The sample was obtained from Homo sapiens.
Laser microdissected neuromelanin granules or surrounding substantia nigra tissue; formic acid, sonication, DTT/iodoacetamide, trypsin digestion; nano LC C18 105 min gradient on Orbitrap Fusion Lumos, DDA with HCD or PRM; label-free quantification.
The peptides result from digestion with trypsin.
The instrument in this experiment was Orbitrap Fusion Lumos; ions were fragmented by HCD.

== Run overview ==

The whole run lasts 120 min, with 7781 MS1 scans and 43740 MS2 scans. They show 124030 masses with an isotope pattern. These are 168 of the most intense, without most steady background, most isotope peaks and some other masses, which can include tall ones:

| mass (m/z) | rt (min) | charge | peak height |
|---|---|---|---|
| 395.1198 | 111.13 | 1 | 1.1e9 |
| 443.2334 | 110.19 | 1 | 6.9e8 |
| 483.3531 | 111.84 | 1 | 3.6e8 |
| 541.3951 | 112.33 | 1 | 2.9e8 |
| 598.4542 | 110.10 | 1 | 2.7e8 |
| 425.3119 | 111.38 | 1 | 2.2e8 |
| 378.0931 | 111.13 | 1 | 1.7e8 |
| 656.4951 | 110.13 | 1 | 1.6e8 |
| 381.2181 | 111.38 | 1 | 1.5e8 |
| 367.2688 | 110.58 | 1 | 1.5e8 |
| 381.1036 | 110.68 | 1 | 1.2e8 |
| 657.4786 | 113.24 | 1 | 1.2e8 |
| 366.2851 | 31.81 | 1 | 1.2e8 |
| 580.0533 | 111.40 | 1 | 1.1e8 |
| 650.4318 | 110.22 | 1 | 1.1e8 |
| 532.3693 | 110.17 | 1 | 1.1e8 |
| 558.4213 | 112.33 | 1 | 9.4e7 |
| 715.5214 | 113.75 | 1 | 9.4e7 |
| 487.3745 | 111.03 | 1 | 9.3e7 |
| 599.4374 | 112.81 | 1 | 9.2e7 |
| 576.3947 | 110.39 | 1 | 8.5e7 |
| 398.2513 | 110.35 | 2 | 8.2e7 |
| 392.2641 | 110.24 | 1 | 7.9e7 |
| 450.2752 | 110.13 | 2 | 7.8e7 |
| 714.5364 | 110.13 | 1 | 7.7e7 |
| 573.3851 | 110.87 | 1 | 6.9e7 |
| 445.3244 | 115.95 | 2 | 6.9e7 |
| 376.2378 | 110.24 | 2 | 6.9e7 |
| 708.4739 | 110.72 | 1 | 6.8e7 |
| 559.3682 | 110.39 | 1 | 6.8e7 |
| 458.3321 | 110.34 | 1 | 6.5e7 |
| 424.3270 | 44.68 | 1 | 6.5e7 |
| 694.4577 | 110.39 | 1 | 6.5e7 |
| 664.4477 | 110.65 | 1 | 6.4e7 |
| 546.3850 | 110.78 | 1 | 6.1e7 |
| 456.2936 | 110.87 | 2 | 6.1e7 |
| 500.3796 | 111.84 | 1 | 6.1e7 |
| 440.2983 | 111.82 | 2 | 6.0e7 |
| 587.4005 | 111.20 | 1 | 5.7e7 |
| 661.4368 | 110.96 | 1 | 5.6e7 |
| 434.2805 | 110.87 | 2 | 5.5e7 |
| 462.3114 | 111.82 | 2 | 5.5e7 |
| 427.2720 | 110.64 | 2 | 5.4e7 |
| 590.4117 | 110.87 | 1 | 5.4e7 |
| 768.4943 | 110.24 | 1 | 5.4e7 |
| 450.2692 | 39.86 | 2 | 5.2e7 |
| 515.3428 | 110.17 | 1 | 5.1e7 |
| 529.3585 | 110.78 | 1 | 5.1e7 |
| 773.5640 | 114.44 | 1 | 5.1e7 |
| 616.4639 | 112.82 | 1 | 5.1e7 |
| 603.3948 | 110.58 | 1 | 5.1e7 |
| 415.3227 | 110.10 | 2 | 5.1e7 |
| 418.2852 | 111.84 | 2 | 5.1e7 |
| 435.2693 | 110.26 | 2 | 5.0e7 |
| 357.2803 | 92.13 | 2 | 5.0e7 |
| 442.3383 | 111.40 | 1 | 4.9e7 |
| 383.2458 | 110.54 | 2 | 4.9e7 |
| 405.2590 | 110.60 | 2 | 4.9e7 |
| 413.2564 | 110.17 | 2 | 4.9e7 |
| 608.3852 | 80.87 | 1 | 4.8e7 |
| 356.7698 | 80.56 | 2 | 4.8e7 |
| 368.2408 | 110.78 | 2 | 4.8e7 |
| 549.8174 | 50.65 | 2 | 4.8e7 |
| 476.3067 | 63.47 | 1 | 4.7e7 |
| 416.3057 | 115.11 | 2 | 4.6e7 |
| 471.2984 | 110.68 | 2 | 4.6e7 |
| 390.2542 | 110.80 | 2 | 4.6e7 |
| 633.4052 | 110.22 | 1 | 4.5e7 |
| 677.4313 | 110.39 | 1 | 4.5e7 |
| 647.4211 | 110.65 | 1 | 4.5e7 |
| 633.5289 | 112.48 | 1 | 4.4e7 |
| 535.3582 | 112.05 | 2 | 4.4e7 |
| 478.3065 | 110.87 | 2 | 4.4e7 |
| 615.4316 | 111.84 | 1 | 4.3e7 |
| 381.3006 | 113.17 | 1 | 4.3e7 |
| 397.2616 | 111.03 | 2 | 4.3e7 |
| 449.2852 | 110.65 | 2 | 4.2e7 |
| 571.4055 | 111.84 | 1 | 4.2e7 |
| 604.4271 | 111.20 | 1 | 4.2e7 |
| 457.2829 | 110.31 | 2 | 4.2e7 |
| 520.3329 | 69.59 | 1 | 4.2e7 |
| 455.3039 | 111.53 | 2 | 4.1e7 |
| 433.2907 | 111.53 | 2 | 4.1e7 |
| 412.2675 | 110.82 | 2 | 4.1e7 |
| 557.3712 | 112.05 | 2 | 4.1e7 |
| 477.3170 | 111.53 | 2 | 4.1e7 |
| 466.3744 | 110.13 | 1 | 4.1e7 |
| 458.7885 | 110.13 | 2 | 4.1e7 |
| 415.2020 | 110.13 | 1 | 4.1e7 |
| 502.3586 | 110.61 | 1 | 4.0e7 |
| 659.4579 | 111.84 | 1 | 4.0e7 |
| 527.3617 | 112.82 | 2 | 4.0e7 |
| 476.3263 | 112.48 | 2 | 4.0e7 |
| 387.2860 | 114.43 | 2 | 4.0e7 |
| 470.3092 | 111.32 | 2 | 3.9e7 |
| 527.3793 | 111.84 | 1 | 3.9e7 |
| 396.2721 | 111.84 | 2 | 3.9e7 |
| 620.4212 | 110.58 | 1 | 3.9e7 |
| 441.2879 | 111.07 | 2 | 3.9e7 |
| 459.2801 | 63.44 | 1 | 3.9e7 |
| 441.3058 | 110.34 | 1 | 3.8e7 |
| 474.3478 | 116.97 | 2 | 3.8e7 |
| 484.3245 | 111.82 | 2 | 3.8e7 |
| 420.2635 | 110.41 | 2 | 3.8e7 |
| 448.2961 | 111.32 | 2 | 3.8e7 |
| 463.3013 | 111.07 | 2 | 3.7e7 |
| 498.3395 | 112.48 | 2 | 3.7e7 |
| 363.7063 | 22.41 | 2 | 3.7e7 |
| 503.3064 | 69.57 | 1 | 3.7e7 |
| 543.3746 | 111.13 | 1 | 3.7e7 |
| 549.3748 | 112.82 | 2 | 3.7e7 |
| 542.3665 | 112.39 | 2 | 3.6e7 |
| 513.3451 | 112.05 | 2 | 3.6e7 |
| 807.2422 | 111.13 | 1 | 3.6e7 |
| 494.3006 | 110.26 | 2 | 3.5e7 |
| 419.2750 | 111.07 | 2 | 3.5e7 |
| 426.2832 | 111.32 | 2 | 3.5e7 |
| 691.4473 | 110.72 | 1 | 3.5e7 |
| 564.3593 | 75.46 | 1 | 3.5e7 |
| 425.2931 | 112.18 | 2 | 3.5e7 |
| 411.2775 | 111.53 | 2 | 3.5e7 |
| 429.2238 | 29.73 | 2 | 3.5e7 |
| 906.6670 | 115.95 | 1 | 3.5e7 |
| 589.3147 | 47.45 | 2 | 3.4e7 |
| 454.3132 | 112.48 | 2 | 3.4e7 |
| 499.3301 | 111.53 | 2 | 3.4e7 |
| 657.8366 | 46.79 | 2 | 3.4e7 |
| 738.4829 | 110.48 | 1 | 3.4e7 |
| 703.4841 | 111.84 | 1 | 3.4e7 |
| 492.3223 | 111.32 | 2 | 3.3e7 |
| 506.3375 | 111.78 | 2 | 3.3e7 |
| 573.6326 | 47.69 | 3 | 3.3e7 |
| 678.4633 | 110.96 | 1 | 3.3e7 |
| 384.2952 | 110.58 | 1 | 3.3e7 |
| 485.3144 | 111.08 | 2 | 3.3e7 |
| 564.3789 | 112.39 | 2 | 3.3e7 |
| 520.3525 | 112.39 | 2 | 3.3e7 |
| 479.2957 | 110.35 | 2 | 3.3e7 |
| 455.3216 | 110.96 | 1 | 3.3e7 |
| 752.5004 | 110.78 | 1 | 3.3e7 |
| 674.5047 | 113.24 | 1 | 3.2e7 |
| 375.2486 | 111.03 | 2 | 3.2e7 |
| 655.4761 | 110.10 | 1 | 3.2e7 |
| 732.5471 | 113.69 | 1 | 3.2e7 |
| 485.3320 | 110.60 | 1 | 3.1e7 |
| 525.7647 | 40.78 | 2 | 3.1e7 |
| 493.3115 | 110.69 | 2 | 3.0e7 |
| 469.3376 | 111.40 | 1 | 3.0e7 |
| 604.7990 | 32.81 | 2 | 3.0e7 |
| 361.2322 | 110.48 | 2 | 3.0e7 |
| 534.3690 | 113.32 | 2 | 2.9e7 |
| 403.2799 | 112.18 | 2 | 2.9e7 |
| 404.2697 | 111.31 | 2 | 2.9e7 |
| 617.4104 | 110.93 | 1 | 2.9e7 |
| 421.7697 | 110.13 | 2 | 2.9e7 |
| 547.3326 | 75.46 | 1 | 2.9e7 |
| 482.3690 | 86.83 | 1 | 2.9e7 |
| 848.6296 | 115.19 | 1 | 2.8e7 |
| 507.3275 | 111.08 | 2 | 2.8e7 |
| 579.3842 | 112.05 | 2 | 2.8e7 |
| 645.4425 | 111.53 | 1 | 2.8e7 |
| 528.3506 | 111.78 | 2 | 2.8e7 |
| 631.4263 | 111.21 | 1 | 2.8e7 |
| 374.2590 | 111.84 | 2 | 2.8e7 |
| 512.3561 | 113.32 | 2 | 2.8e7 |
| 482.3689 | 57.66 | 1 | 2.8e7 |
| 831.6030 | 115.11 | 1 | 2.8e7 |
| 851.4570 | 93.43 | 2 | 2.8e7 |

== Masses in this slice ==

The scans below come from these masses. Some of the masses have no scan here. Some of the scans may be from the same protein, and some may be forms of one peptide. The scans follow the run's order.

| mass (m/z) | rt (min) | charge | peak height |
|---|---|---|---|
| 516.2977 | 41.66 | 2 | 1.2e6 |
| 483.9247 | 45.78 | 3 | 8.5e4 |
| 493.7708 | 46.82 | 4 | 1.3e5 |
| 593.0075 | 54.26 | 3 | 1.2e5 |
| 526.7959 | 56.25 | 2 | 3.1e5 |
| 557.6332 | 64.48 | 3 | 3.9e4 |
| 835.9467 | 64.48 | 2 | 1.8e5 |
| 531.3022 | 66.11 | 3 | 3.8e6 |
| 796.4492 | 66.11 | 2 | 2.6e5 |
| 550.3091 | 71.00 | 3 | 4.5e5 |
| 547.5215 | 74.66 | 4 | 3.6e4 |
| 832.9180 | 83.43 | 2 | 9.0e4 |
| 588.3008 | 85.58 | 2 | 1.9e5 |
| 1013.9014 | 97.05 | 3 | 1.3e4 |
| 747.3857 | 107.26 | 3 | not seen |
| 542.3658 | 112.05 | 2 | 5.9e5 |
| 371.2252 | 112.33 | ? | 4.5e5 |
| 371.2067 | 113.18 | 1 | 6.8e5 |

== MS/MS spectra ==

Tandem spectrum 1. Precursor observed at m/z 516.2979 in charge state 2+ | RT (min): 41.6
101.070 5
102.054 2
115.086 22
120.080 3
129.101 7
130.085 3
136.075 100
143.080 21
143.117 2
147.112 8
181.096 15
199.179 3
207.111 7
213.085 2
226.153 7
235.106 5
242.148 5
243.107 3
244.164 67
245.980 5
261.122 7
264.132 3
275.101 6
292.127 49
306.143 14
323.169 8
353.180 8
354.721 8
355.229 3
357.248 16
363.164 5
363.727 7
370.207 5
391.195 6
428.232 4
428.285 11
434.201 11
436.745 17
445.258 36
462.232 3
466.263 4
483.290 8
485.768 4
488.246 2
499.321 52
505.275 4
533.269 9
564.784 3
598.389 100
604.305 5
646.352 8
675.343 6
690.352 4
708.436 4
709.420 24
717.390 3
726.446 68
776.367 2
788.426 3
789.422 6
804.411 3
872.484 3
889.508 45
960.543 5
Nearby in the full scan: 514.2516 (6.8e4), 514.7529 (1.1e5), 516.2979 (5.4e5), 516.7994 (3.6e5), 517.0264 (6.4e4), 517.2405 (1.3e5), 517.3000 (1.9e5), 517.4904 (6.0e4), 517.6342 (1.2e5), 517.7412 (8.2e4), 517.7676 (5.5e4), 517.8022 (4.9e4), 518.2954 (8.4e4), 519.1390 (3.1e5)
Match: AAYQVAALPK
Reliability: very high, 99%
From: 2-iminobutanoate/2-iminopropanoate deaminase (RIDA, P52758)
Fragment assignments: 136.075 -> immonium Y, 598.389 -> y6, 726.446 -> y7, 244.164 -> y2, 499.321 -> y5, 292.127 -> YQ internal, 889.508 -> y8, 445.258 -> y8++, 709.420 -> y7-NH3, 115.086 -> a2, 143.080 -> b2, 436.745 -> y8-NH3++, 357.248 -> y3, 306.143 -> b3, 428.285 -> y4, 434.201 -> b4, 533.269 -> b5, 147.112 -> y1, 226.153 -> y2-H2O, 207.111 -> AY-CO internal, 129.101 -> y1-H2O, 363.727 -> y7++, 391.195 -> YQV internal, 675.343 -> b7, 242.148 -> VAA internal, 363.164 -> AYQ internal, 370.207 -> QVAA internal, 960.543 -> y9, 604.305 -> b6, 101.070 -> immonium Q, 235.106 -> AY internal, 505.275 -> a5, 788.426 -> b8, 355.229 -> VAAL internal, 462.232 -> AYQV internal, 130.085 -> y1-NH3, 872.484 -> y8-NH3, 264.132 -> YQ-CO internal

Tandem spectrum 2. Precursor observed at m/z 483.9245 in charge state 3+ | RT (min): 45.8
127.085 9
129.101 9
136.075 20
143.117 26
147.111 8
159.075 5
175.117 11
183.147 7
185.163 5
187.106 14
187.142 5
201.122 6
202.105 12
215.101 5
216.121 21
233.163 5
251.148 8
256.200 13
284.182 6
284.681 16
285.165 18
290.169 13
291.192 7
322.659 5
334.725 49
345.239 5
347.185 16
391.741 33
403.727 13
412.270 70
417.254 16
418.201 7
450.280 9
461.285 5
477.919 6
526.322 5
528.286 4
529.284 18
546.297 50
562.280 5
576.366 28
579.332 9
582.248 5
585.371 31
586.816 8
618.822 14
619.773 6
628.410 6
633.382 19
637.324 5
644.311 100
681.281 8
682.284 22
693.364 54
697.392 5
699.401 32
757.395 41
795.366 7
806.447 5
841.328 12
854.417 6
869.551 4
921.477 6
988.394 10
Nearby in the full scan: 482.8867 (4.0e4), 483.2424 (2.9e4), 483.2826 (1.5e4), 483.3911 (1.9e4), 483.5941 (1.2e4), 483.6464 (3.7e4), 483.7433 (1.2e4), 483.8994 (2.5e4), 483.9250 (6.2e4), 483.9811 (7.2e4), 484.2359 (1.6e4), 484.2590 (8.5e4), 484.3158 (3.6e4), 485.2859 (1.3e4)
Match: [Carbamidomethyl]-RAPFDLFENRK
Reliability: moderate, 80%
Close rivals: something else [very low, 20%]
From: Heat shock protein HSP 90-alpha (HSP90AA1, P07900), if the peptide is right
Fragment assignments: 644.311 -> b5, 693.364 -> y5, 546.297 -> y4, 757.395 -> b6, 285.165 -> b2, 529.284 -> b4, 347.185 -> y5++, 417.254 -> y3, 618.822 -> y10++, 403.727 -> y6++, 129.101 -> y1-H2O, 147.111 -> y1, 921.477 -> y7, 477.919 -> precursor-H2O+++, 322.659 -> b5++, 806.447 -> y6, 528.286 -> y4-H2O

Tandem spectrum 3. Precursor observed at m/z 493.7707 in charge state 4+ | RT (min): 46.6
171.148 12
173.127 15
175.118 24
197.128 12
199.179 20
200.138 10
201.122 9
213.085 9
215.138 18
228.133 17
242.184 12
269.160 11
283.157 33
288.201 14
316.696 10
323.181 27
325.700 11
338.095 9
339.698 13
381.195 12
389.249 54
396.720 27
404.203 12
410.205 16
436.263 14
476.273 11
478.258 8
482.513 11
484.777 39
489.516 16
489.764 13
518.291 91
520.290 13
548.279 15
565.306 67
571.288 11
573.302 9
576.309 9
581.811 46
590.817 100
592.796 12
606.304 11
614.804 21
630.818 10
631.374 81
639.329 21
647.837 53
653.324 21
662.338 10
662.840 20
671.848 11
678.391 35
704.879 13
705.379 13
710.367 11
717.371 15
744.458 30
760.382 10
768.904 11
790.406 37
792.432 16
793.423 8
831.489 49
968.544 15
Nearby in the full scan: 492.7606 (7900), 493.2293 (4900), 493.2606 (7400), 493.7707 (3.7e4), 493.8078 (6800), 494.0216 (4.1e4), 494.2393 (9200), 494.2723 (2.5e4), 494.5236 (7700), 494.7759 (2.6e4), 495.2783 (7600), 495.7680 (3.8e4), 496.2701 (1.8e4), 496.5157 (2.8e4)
Match: [Carbamidomethyl]-KHLEINPDHSIIETLR
Reliability: low, 55%
Close rivals: KH[Carbamidomethyl]LEINPDHSIIETLR [very low, 15%]; something else [very low, 30%]
The doubt is over which residue is modified.
From: Heat shock protein HSP 90-alpha (HSP90AA1, P07900), if the peptide is right
Fragment assignments for the leading candidate: 590.817 -> y10++, 518.291 -> y4, 631.374 -> y5, 565.306 -> b4, 389.249 -> y3, 647.837 -> y11++, 831.489 -> y7, 581.811 -> y10-H2O++, 484.777 -> y8++, 678.391 -> b5, 283.157 -> b4++, 744.458 -> y6, 396.720 -> b6++, 323.181 -> b2, 175.118 -> y1, 614.804 -> b10++, 639.329 -> y11-NH3++, 215.138 -> TL internal, 228.133 -> IN internal, 792.432 -> b6, 489.516 -> precursor-NH3++++, 410.205 -> b10+++, 968.544 -> y8, 173.127 -> SI-CO internal, 548.279 -> b4-NH3, 436.263 -> b3, 288.201 -> y2, 489.764 -> precursor-NH3++++ M+1, 339.698 -> b5++, 197.128 -> TL-H2O internal, 381.195 -> b9+++, 571.288 -> b9++, 768.904 -> y13++, 760.382 -> y13-NH3++, 200.138 -> IN-CO internal, 662.338 -> b11-H2O++, 201.122 -> SI internal, 213.085 -> PD internal

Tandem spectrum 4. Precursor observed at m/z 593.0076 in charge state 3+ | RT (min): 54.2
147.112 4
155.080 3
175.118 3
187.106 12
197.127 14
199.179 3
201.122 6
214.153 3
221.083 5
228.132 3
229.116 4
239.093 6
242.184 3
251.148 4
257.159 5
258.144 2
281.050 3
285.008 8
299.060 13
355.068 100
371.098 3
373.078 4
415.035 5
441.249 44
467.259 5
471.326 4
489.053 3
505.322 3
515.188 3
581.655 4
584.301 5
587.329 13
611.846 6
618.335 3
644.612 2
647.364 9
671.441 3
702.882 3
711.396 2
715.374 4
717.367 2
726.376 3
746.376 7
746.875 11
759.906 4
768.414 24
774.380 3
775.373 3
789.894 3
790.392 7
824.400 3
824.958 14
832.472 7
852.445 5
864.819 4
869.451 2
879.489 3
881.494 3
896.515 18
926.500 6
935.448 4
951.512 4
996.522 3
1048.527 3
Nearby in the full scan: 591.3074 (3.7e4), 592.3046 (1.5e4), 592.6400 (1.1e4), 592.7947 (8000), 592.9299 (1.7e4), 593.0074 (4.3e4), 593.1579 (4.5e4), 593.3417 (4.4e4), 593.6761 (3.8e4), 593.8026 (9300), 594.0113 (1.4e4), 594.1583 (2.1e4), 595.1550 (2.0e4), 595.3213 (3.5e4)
Match: KLNQALLDLH[Carbamidomethyl]ALGSAR
Reliability: moderate, 70%
Close rivals: something else [very low, 30%]
From: Ferritin light chain (FTL, P02792), if the peptide is right
Fragment assignments: 441.249 -> y8++, 768.414 -> y7, 896.515 -> b8, 824.958 -> y15++, 587.329 -> precursor-NH3+++, 647.364 -> y12++, 611.846 -> y11++, 467.259 -> b4-NH3, 759.906 -> y14-NH3++, 996.522 -> y9, 175.118 -> y1, 702.882 -> y13-NH3++, 879.489 -> b8-NH3, 881.494 -> y8, 242.184 -> b2, 711.396 -> y13++, 258.144 -> LGS internal

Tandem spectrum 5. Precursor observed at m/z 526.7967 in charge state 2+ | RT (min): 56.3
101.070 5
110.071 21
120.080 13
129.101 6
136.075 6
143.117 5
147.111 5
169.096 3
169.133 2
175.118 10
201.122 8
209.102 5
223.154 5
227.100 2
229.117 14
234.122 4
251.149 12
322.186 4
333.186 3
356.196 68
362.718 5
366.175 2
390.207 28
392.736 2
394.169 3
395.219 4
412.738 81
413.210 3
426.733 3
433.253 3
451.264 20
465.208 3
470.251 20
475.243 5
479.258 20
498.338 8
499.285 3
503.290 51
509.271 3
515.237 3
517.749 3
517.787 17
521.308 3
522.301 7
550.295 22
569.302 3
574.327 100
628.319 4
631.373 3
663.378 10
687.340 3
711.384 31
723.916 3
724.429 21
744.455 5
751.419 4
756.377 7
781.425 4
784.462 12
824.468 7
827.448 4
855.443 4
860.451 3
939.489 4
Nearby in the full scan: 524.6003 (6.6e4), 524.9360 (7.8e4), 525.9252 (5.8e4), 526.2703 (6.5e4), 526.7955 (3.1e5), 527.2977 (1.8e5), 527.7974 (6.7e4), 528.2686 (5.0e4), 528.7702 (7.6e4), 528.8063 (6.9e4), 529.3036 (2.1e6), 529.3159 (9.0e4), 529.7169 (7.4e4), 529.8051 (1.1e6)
Match: LDLHALGSAR
Reliability: very high, 99%
From: Ferritin light chain (FTL, P02792)
Fragment assignments: 574.327 -> y6, 412.738 -> y8++, 356.196 -> y7++, 503.290 -> y5, 711.384 -> y7, 390.207 -> y4, 550.295 -> b5, 110.071 -> immonium H, 470.251 -> y9++, 479.258 -> b4, 451.264 -> a4, 517.787 -> precursor-H2O++, 229.117 -> b2, 251.149 -> LH internal, 175.118 -> y1, 663.378 -> b6, 201.122 -> a2, 522.301 -> a5, 824.468 -> y8, 223.154 -> LH-CO internal, 209.102 -> HA internal, 939.489 -> y9, 322.186 -> LHA internal, 333.186 -> y3, 860.451 -> b9-H2O, 366.175 -> DLH internal

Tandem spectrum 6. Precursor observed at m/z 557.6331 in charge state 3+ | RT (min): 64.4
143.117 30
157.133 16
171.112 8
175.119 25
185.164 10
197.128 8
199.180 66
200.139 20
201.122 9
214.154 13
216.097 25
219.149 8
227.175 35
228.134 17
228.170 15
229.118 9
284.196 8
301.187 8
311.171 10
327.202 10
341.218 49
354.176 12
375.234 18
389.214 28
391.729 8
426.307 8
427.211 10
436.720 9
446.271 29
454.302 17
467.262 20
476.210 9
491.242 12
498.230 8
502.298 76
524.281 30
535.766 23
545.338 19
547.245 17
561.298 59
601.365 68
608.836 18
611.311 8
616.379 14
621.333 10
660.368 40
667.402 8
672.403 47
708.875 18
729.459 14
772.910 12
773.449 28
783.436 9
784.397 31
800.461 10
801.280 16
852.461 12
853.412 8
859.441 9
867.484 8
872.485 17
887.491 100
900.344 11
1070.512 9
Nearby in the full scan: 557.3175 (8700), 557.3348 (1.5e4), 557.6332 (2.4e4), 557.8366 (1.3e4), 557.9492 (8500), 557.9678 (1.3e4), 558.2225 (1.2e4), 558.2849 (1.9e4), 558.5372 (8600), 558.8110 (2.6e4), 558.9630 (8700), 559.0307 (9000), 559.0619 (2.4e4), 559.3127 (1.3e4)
Match: [Carbamidomethyl]-APGAIGPYSQAVLVDR
Reliability: moderate, 65%
Close rivals: something else [very low, 35%]
From: 2-iminobutanoate/2-iminopropanoate deaminase (RIDA, P52758), if the peptide is right
Fragment assignments: 887.491 -> y8, 502.298 -> y4, 601.365 -> y5, 672.403 -> y6, 784.397 -> b8, 524.281 -> b6, 389.214 -> y3, 175.119 -> y1, 467.262 -> b5, 354.176 -> b4, 800.461 -> y7, 621.333 -> b7, 476.210 -> PYSQ internal, 783.436 -> y7-NH3, 853.412 -> b9-H2O, 391.729 -> y7-H2O++, 301.187 -> y5++, 284.196 -> AVL internal

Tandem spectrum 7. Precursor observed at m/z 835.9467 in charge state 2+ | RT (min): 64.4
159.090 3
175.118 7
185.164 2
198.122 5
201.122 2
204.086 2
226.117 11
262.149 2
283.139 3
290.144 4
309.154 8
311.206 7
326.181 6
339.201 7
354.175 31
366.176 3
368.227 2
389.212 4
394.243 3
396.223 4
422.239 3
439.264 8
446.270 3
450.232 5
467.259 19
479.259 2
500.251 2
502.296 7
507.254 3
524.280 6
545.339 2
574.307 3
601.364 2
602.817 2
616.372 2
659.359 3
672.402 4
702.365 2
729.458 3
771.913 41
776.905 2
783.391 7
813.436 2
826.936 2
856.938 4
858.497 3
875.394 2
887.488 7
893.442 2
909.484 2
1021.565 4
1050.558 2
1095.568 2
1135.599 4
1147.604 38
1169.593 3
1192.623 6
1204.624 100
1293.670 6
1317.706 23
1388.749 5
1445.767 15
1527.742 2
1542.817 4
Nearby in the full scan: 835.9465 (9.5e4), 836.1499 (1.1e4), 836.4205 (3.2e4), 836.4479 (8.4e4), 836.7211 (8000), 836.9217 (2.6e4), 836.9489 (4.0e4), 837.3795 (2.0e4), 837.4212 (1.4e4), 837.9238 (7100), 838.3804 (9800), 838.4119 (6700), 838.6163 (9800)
Match: [Carbamidomethyl]-APGAIGPYSQAVLVDR
Reliability: moderate, 70%
Close rivals: something else [very low, 30%]
From: 2-iminobutanoate/2-iminopropanoate deaminase (RIDA, P52758), if the peptide is right
Fragment assignments: 1204.624 -> y11, 771.913 -> y15++, 1147.604 -> y10, 354.175 -> b4, 1317.706 -> y12, 467.259 -> b5, 1445.767 -> y14, 226.117 -> b2, 439.264 -> a5, 502.296 -> y4, 887.488 -> y8, 339.201 -> PGAI internal, 175.118 -> y1, 524.280 -> b6, 326.181 -> a4, 1388.749 -> y13, 198.122 -> a2, 290.144 -> y2, 1542.817 -> y15, 389.212 -> y3, 672.402 -> y6, 396.223 -> PGAIG internal, 1169.593 -> b12, 283.139 -> b3, 574.307 -> y10++, 659.359 -> y12++, 601.364 -> y5, 826.936 -> precursor-H2O++, 602.817 -> y11++, 1050.558 -> y9

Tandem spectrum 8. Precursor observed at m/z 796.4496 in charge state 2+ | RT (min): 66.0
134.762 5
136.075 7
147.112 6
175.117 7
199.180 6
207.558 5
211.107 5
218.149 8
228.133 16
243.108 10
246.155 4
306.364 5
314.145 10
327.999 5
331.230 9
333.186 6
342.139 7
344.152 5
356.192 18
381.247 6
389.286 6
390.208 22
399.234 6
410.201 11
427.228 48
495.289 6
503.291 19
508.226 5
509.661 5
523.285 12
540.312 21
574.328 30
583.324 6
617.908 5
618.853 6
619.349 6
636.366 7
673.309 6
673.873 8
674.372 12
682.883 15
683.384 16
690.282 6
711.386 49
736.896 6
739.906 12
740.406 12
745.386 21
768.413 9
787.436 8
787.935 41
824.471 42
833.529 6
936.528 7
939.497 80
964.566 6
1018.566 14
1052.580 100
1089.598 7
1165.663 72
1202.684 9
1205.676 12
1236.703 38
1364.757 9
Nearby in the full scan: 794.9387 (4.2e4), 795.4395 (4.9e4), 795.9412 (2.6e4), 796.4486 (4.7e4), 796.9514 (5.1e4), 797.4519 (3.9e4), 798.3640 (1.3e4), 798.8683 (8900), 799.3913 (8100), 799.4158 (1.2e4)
Compared with scan 5, the neutral mass is about 539.31 Da heavier. Recurring here: scan 5's y1, y3, y4, y5, y6, y7, y8 and y9. Moved by the same mass, divided by the ion's charge: scan 5's b4 to 1018.566 (b9 here), b5 to 1089.598 (b10 here), b6 to 1202.684 (b11 here), y9++ to 739.906 (y14++ here).
Match: LNQALLDLHALGSAR
Reliability: very high, 99%
From: Ferritin light chain (FTL, P02792)
Fragment assignments: 1052.580 -> y10, 939.497 -> y9, 1165.663 -> y11, 711.386 -> y7, 427.228 -> b4, 824.471 -> y8, 787.935 -> precursor-NH3++, 1236.703 -> y12, 574.328 -> y6, 390.208 -> y4, 540.312 -> b5, 503.291 -> y5, 356.192 -> b3, 683.384 -> y13++ M+1, 228.133 -> b2, 682.883 -> y13++, 1018.566 -> b9, 740.406 -> y14++ M+1, 739.906 -> y14++, 674.372 -> y13-NH3++, 523.285 -> b5-NH3, 410.201 -> b4-NH3, 243.108 -> NQ internal, 314.145 -> NQA internal, 1202.684 -> b11, 1364.757 -> y13, 787.436 -> precursor-H2O++, 673.873 -> b13++, 1089.598 -> b10, 636.366 -> b6-NH3, 175.117 -> y1, 399.234 -> a4, 333.186 -> y3, 618.853 -> y12++, 211.107 -> b2-NH3, 246.155 -> y2

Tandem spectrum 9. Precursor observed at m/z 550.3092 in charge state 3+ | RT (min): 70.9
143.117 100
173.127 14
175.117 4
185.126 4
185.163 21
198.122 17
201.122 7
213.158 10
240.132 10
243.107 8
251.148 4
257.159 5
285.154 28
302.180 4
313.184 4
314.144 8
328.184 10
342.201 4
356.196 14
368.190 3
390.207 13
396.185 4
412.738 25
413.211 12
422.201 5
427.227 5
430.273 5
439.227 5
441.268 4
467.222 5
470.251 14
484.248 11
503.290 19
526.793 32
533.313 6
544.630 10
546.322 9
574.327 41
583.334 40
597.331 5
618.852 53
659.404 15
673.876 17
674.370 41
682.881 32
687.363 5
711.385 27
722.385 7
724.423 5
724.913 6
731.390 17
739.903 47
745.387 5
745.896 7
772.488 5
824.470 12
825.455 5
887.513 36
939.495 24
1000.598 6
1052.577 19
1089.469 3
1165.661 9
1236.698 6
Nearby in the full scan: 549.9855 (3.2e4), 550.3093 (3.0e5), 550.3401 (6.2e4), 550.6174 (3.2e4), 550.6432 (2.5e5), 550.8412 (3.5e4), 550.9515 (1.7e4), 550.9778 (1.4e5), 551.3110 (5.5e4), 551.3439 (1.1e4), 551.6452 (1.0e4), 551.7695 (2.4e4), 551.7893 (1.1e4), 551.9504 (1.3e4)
Match: [Carbamidomethyl]-LNQALLDLHALGSAR
Reliability: low, 50%
Close rivals: something else [low, 50%]
From: Ferritin light chain (FTL, P02792), if the peptide is right
Fragment assignments: 143.117 -> a1, 618.852 -> y12++, 739.903 -> y14++, 674.370 -> y13-NH3++, 574.327 -> y6, 583.334 -> y11++, 526.793 -> y10++, 682.881 -> y13++, 285.154 -> b2, 711.385 -> y7, 412.738 -> y8++, 939.495 -> y9, 503.290 -> y5, 1052.577 -> y10, 731.390 -> y14-NH3++, 673.876 -> y13-H2O++, 470.251 -> y9++, 356.196 -> y7++, 390.207 -> y4, 413.211 -> b3, 824.470 -> y8, 484.248 -> b4, 544.630 -> precursor-NH3+++, 1165.661 -> y11, 314.144 -> NQA internal, 243.107 -> NQ internal, 1236.698 -> y12, 467.222 -> b4-NH3, 257.159 -> a2, 427.227 -> NQAL internal, 597.331 -> b5, 251.148 -> LH internal, 396.185 -> b3-NH3, 342.201 -> LLD internal, 175.117 -> y1, 185.126 -> AL internal, 313.184 -> QAL internal

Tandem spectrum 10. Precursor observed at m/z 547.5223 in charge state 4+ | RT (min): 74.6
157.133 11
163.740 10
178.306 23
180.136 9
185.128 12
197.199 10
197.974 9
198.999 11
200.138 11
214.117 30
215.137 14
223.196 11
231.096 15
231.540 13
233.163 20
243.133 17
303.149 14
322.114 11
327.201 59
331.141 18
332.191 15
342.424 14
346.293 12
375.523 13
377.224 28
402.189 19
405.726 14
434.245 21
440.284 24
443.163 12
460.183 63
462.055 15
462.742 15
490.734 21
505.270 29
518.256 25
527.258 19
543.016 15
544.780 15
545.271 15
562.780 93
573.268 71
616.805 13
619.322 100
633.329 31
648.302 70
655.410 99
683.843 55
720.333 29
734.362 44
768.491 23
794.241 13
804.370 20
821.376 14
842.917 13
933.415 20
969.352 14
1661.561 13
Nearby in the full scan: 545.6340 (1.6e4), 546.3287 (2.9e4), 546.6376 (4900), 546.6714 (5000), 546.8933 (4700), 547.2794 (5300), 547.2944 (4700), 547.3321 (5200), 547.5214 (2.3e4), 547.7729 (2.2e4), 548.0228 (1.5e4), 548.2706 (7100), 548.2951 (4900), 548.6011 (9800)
Match: [Carbamidomethyl]-C[Carbamidomethyl]LELFTELAEDKENYKK
Reliability: moderate, 70%
Close rivals: something else [very low, 30%]
From: Heat shock protein HSP 90-alpha (HSP90AA1, P07900), if the peptide is right
Fragment assignments: 619.322 -> y10++, 562.780 -> y9++, 573.268 -> b4, 460.183 -> b3, 683.843 -> y11++, 734.362 -> y12++, 720.333 -> b5, 518.256 -> y8-H2O++, 527.258 -> y8++, 331.141 -> b2, 243.133 -> LE internal, 231.096 -> TE internal, 543.016 -> precursor-H2O++++, 462.742 -> y7++, 545.271 -> a4, 215.137 -> LE-CO internal, 821.376 -> b6, 303.149 -> a2, 375.523 -> y9+++, 185.128 -> LA internal, 157.133 -> LA-CO internal

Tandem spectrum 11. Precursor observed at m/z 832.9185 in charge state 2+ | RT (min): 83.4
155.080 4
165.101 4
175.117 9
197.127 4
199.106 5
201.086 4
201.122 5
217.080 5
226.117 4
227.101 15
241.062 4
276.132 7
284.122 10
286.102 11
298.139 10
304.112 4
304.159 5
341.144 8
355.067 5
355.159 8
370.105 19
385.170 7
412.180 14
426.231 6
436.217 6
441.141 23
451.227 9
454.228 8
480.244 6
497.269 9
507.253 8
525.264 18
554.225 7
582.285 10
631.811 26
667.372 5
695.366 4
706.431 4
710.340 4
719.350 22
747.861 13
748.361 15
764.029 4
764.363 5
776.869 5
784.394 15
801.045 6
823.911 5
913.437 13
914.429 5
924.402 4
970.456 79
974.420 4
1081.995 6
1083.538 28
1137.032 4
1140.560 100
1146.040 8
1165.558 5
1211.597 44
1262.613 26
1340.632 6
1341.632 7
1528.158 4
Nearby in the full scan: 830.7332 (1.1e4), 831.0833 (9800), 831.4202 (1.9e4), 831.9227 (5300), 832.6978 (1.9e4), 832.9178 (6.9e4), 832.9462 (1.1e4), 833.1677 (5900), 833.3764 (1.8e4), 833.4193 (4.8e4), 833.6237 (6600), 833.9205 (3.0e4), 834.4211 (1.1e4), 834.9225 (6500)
Match: unidentified

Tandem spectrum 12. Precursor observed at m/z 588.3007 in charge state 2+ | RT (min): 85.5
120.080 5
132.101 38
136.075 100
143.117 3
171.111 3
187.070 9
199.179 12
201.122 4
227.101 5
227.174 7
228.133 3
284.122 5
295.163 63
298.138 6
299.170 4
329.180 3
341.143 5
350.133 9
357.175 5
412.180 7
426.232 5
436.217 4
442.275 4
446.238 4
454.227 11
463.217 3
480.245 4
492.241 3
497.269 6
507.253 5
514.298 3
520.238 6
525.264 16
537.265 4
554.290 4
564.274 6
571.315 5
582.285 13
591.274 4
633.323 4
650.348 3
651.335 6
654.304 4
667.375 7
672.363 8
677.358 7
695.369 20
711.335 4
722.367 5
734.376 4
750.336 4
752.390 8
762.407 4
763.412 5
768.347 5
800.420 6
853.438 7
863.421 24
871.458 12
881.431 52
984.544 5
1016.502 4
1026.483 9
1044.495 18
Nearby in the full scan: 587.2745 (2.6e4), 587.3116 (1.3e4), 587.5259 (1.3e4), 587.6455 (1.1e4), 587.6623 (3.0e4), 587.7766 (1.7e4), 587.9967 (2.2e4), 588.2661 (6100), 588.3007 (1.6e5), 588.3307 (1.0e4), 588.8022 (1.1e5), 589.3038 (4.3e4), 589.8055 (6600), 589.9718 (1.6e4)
Match: LGGPEAGLGEYL
Reliability: very high, 99%
From: Ferritin light chain (FTL, P02792)
Fragment assignments: 136.075 -> immonium Y, 295.163 -> y2, 881.431 -> b10, 132.101 -> y1, 863.421 -> b10-H2O, 695.369 -> b8, 1044.495 -> b11, 525.264 -> b6, 582.285 -> b7, 454.227 -> b5, 1026.483 -> b11-H2O, 187.070 -> GE internal, 350.133 -> GEY internal, 752.390 -> b9, 853.438 -> a10, 667.375 -> a8, 677.358 -> b8-H2O, 651.335 -> y6, 564.274 -> b7-H2O, 497.269 -> a6, 298.138 -> PEA internal, 227.101 -> PE internal, 722.367 -> y7, 507.253 -> b6-H2O, 357.175 -> GLGE internal, 341.143 -> GGPE internal, 284.122 -> GPE internal, 426.232 -> a5, 633.323 -> y6-H2O, 734.376 -> b9-H2O, 436.217 -> b5-H2O, 299.170 -> AGLG internal, 554.290 -> a7, 1016.502 -> a11, 171.111 -> b2, 143.117 -> a2, 463.217 -> y4-H2O, 228.133 -> b3

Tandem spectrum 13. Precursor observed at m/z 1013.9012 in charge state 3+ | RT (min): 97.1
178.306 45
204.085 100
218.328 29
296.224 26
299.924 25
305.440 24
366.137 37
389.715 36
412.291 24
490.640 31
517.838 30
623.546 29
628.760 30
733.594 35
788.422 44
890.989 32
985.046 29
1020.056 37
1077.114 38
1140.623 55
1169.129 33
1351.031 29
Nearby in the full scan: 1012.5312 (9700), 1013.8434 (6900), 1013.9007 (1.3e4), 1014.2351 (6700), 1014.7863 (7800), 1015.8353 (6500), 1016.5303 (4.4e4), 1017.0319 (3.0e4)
Match: AAYQVAALPKGSRIEIEAVAIQGPLTTASL at M+1
Reliability: low, 60%
Close rivals: something else [low, 40%]
From: 2-iminobutanoate/2-iminopropanoate deaminase (RIDA, P52758), if the peptide is right
Fragment assignments: 1140.623 -> b22++, 788.422 -> b8, 1020.056 -> b20++, 1169.129 -> b23++, 890.989 -> b17-NH3++, 985.046 -> y19++

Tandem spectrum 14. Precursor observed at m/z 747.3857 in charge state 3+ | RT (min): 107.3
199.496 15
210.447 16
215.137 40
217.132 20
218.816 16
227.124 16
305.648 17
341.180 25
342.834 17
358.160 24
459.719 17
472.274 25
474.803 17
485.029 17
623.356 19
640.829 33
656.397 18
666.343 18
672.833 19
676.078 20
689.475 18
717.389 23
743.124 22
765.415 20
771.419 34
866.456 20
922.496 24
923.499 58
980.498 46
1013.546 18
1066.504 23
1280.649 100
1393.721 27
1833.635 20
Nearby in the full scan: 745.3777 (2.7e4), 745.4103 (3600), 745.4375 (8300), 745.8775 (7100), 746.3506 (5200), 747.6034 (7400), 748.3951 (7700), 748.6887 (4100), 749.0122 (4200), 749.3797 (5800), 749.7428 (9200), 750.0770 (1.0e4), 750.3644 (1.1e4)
Match: [Carbamidomethyl]-TTVLLADINDFNTVNEIYK
Reliability: very low, 35%
Close rivals: something else [moderate, 65%]
From: 2-iminobutanoate/2-iminopropanoate deaminase (RIDA, P52758), if the peptide is right
Fragment assignments: 980.498 -> y8, 771.419 -> b7, 472.274 -> b4, 341.180 -> b3-H2O, 866.456 -> y7, 765.415 -> y6, 666.343 -> y5, 656.397 -> b6

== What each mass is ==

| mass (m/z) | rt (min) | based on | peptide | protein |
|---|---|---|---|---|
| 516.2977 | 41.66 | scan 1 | AAYQVAALPK | RIDA |
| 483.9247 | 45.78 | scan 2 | [Carbamidomethyl]-RAPFDLFENRK (uncertain) | HSP90AA1, if the peptide is right |
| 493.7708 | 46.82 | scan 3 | [Carbamidomethyl]-KHLEINPDHSIIETLR (uncertain) | HSP90AA1, if the peptide is right |
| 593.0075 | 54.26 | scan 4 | KLNQALLDLH[Carbamidomethyl]ALGSAR (uncertain) | FTL, if the peptide is right |
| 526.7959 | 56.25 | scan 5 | LDLHALGSAR | FTL |
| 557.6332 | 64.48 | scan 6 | [Carbamidomethyl]-APGAIGPYSQAVLVDR (uncertain) | RIDA, if the peptide is right |
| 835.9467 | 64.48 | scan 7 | [Carbamidomethyl]-APGAIGPYSQAVLVDR (uncertain) | RIDA, if the peptide is right |
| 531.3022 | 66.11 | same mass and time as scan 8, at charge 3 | LNQALLDLHALGSAR | FTL |
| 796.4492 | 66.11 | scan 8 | LNQALLDLHALGSAR | FTL |
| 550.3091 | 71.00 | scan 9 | [Carbamidomethyl]-LNQALLDLHALGSAR (only a guess) | FTL, if the peptide is right |
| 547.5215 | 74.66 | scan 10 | [Carbamidomethyl]-C[Carbamidomethyl]LELFTELAEDKENYKK (uncertain) | HSP90AA1, if the peptide is right |
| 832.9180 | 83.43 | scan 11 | not assigned | - |
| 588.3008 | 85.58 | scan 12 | LGGPEAGLGEYL | FTL |
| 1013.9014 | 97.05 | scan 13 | AAYQVAALPKGSRIEIEAVAIQGPLTTASL at M+1 (uncertain) | RIDA, if the peptide is right |
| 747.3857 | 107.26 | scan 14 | [Carbamidomethyl]-TTVLLADINDFNTVNEIYK (only a guess) | RIDA, if the peptide is right |
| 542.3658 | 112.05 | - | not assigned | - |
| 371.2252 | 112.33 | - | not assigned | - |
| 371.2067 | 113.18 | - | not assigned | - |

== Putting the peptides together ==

- Scans 5, 8 and 12: 3 peptides of Ferritin light chain (FTL, P02792). These scans cover residues 107-121 and 155-166 of its 175 residues. Scans 4 and 9 may belong here too.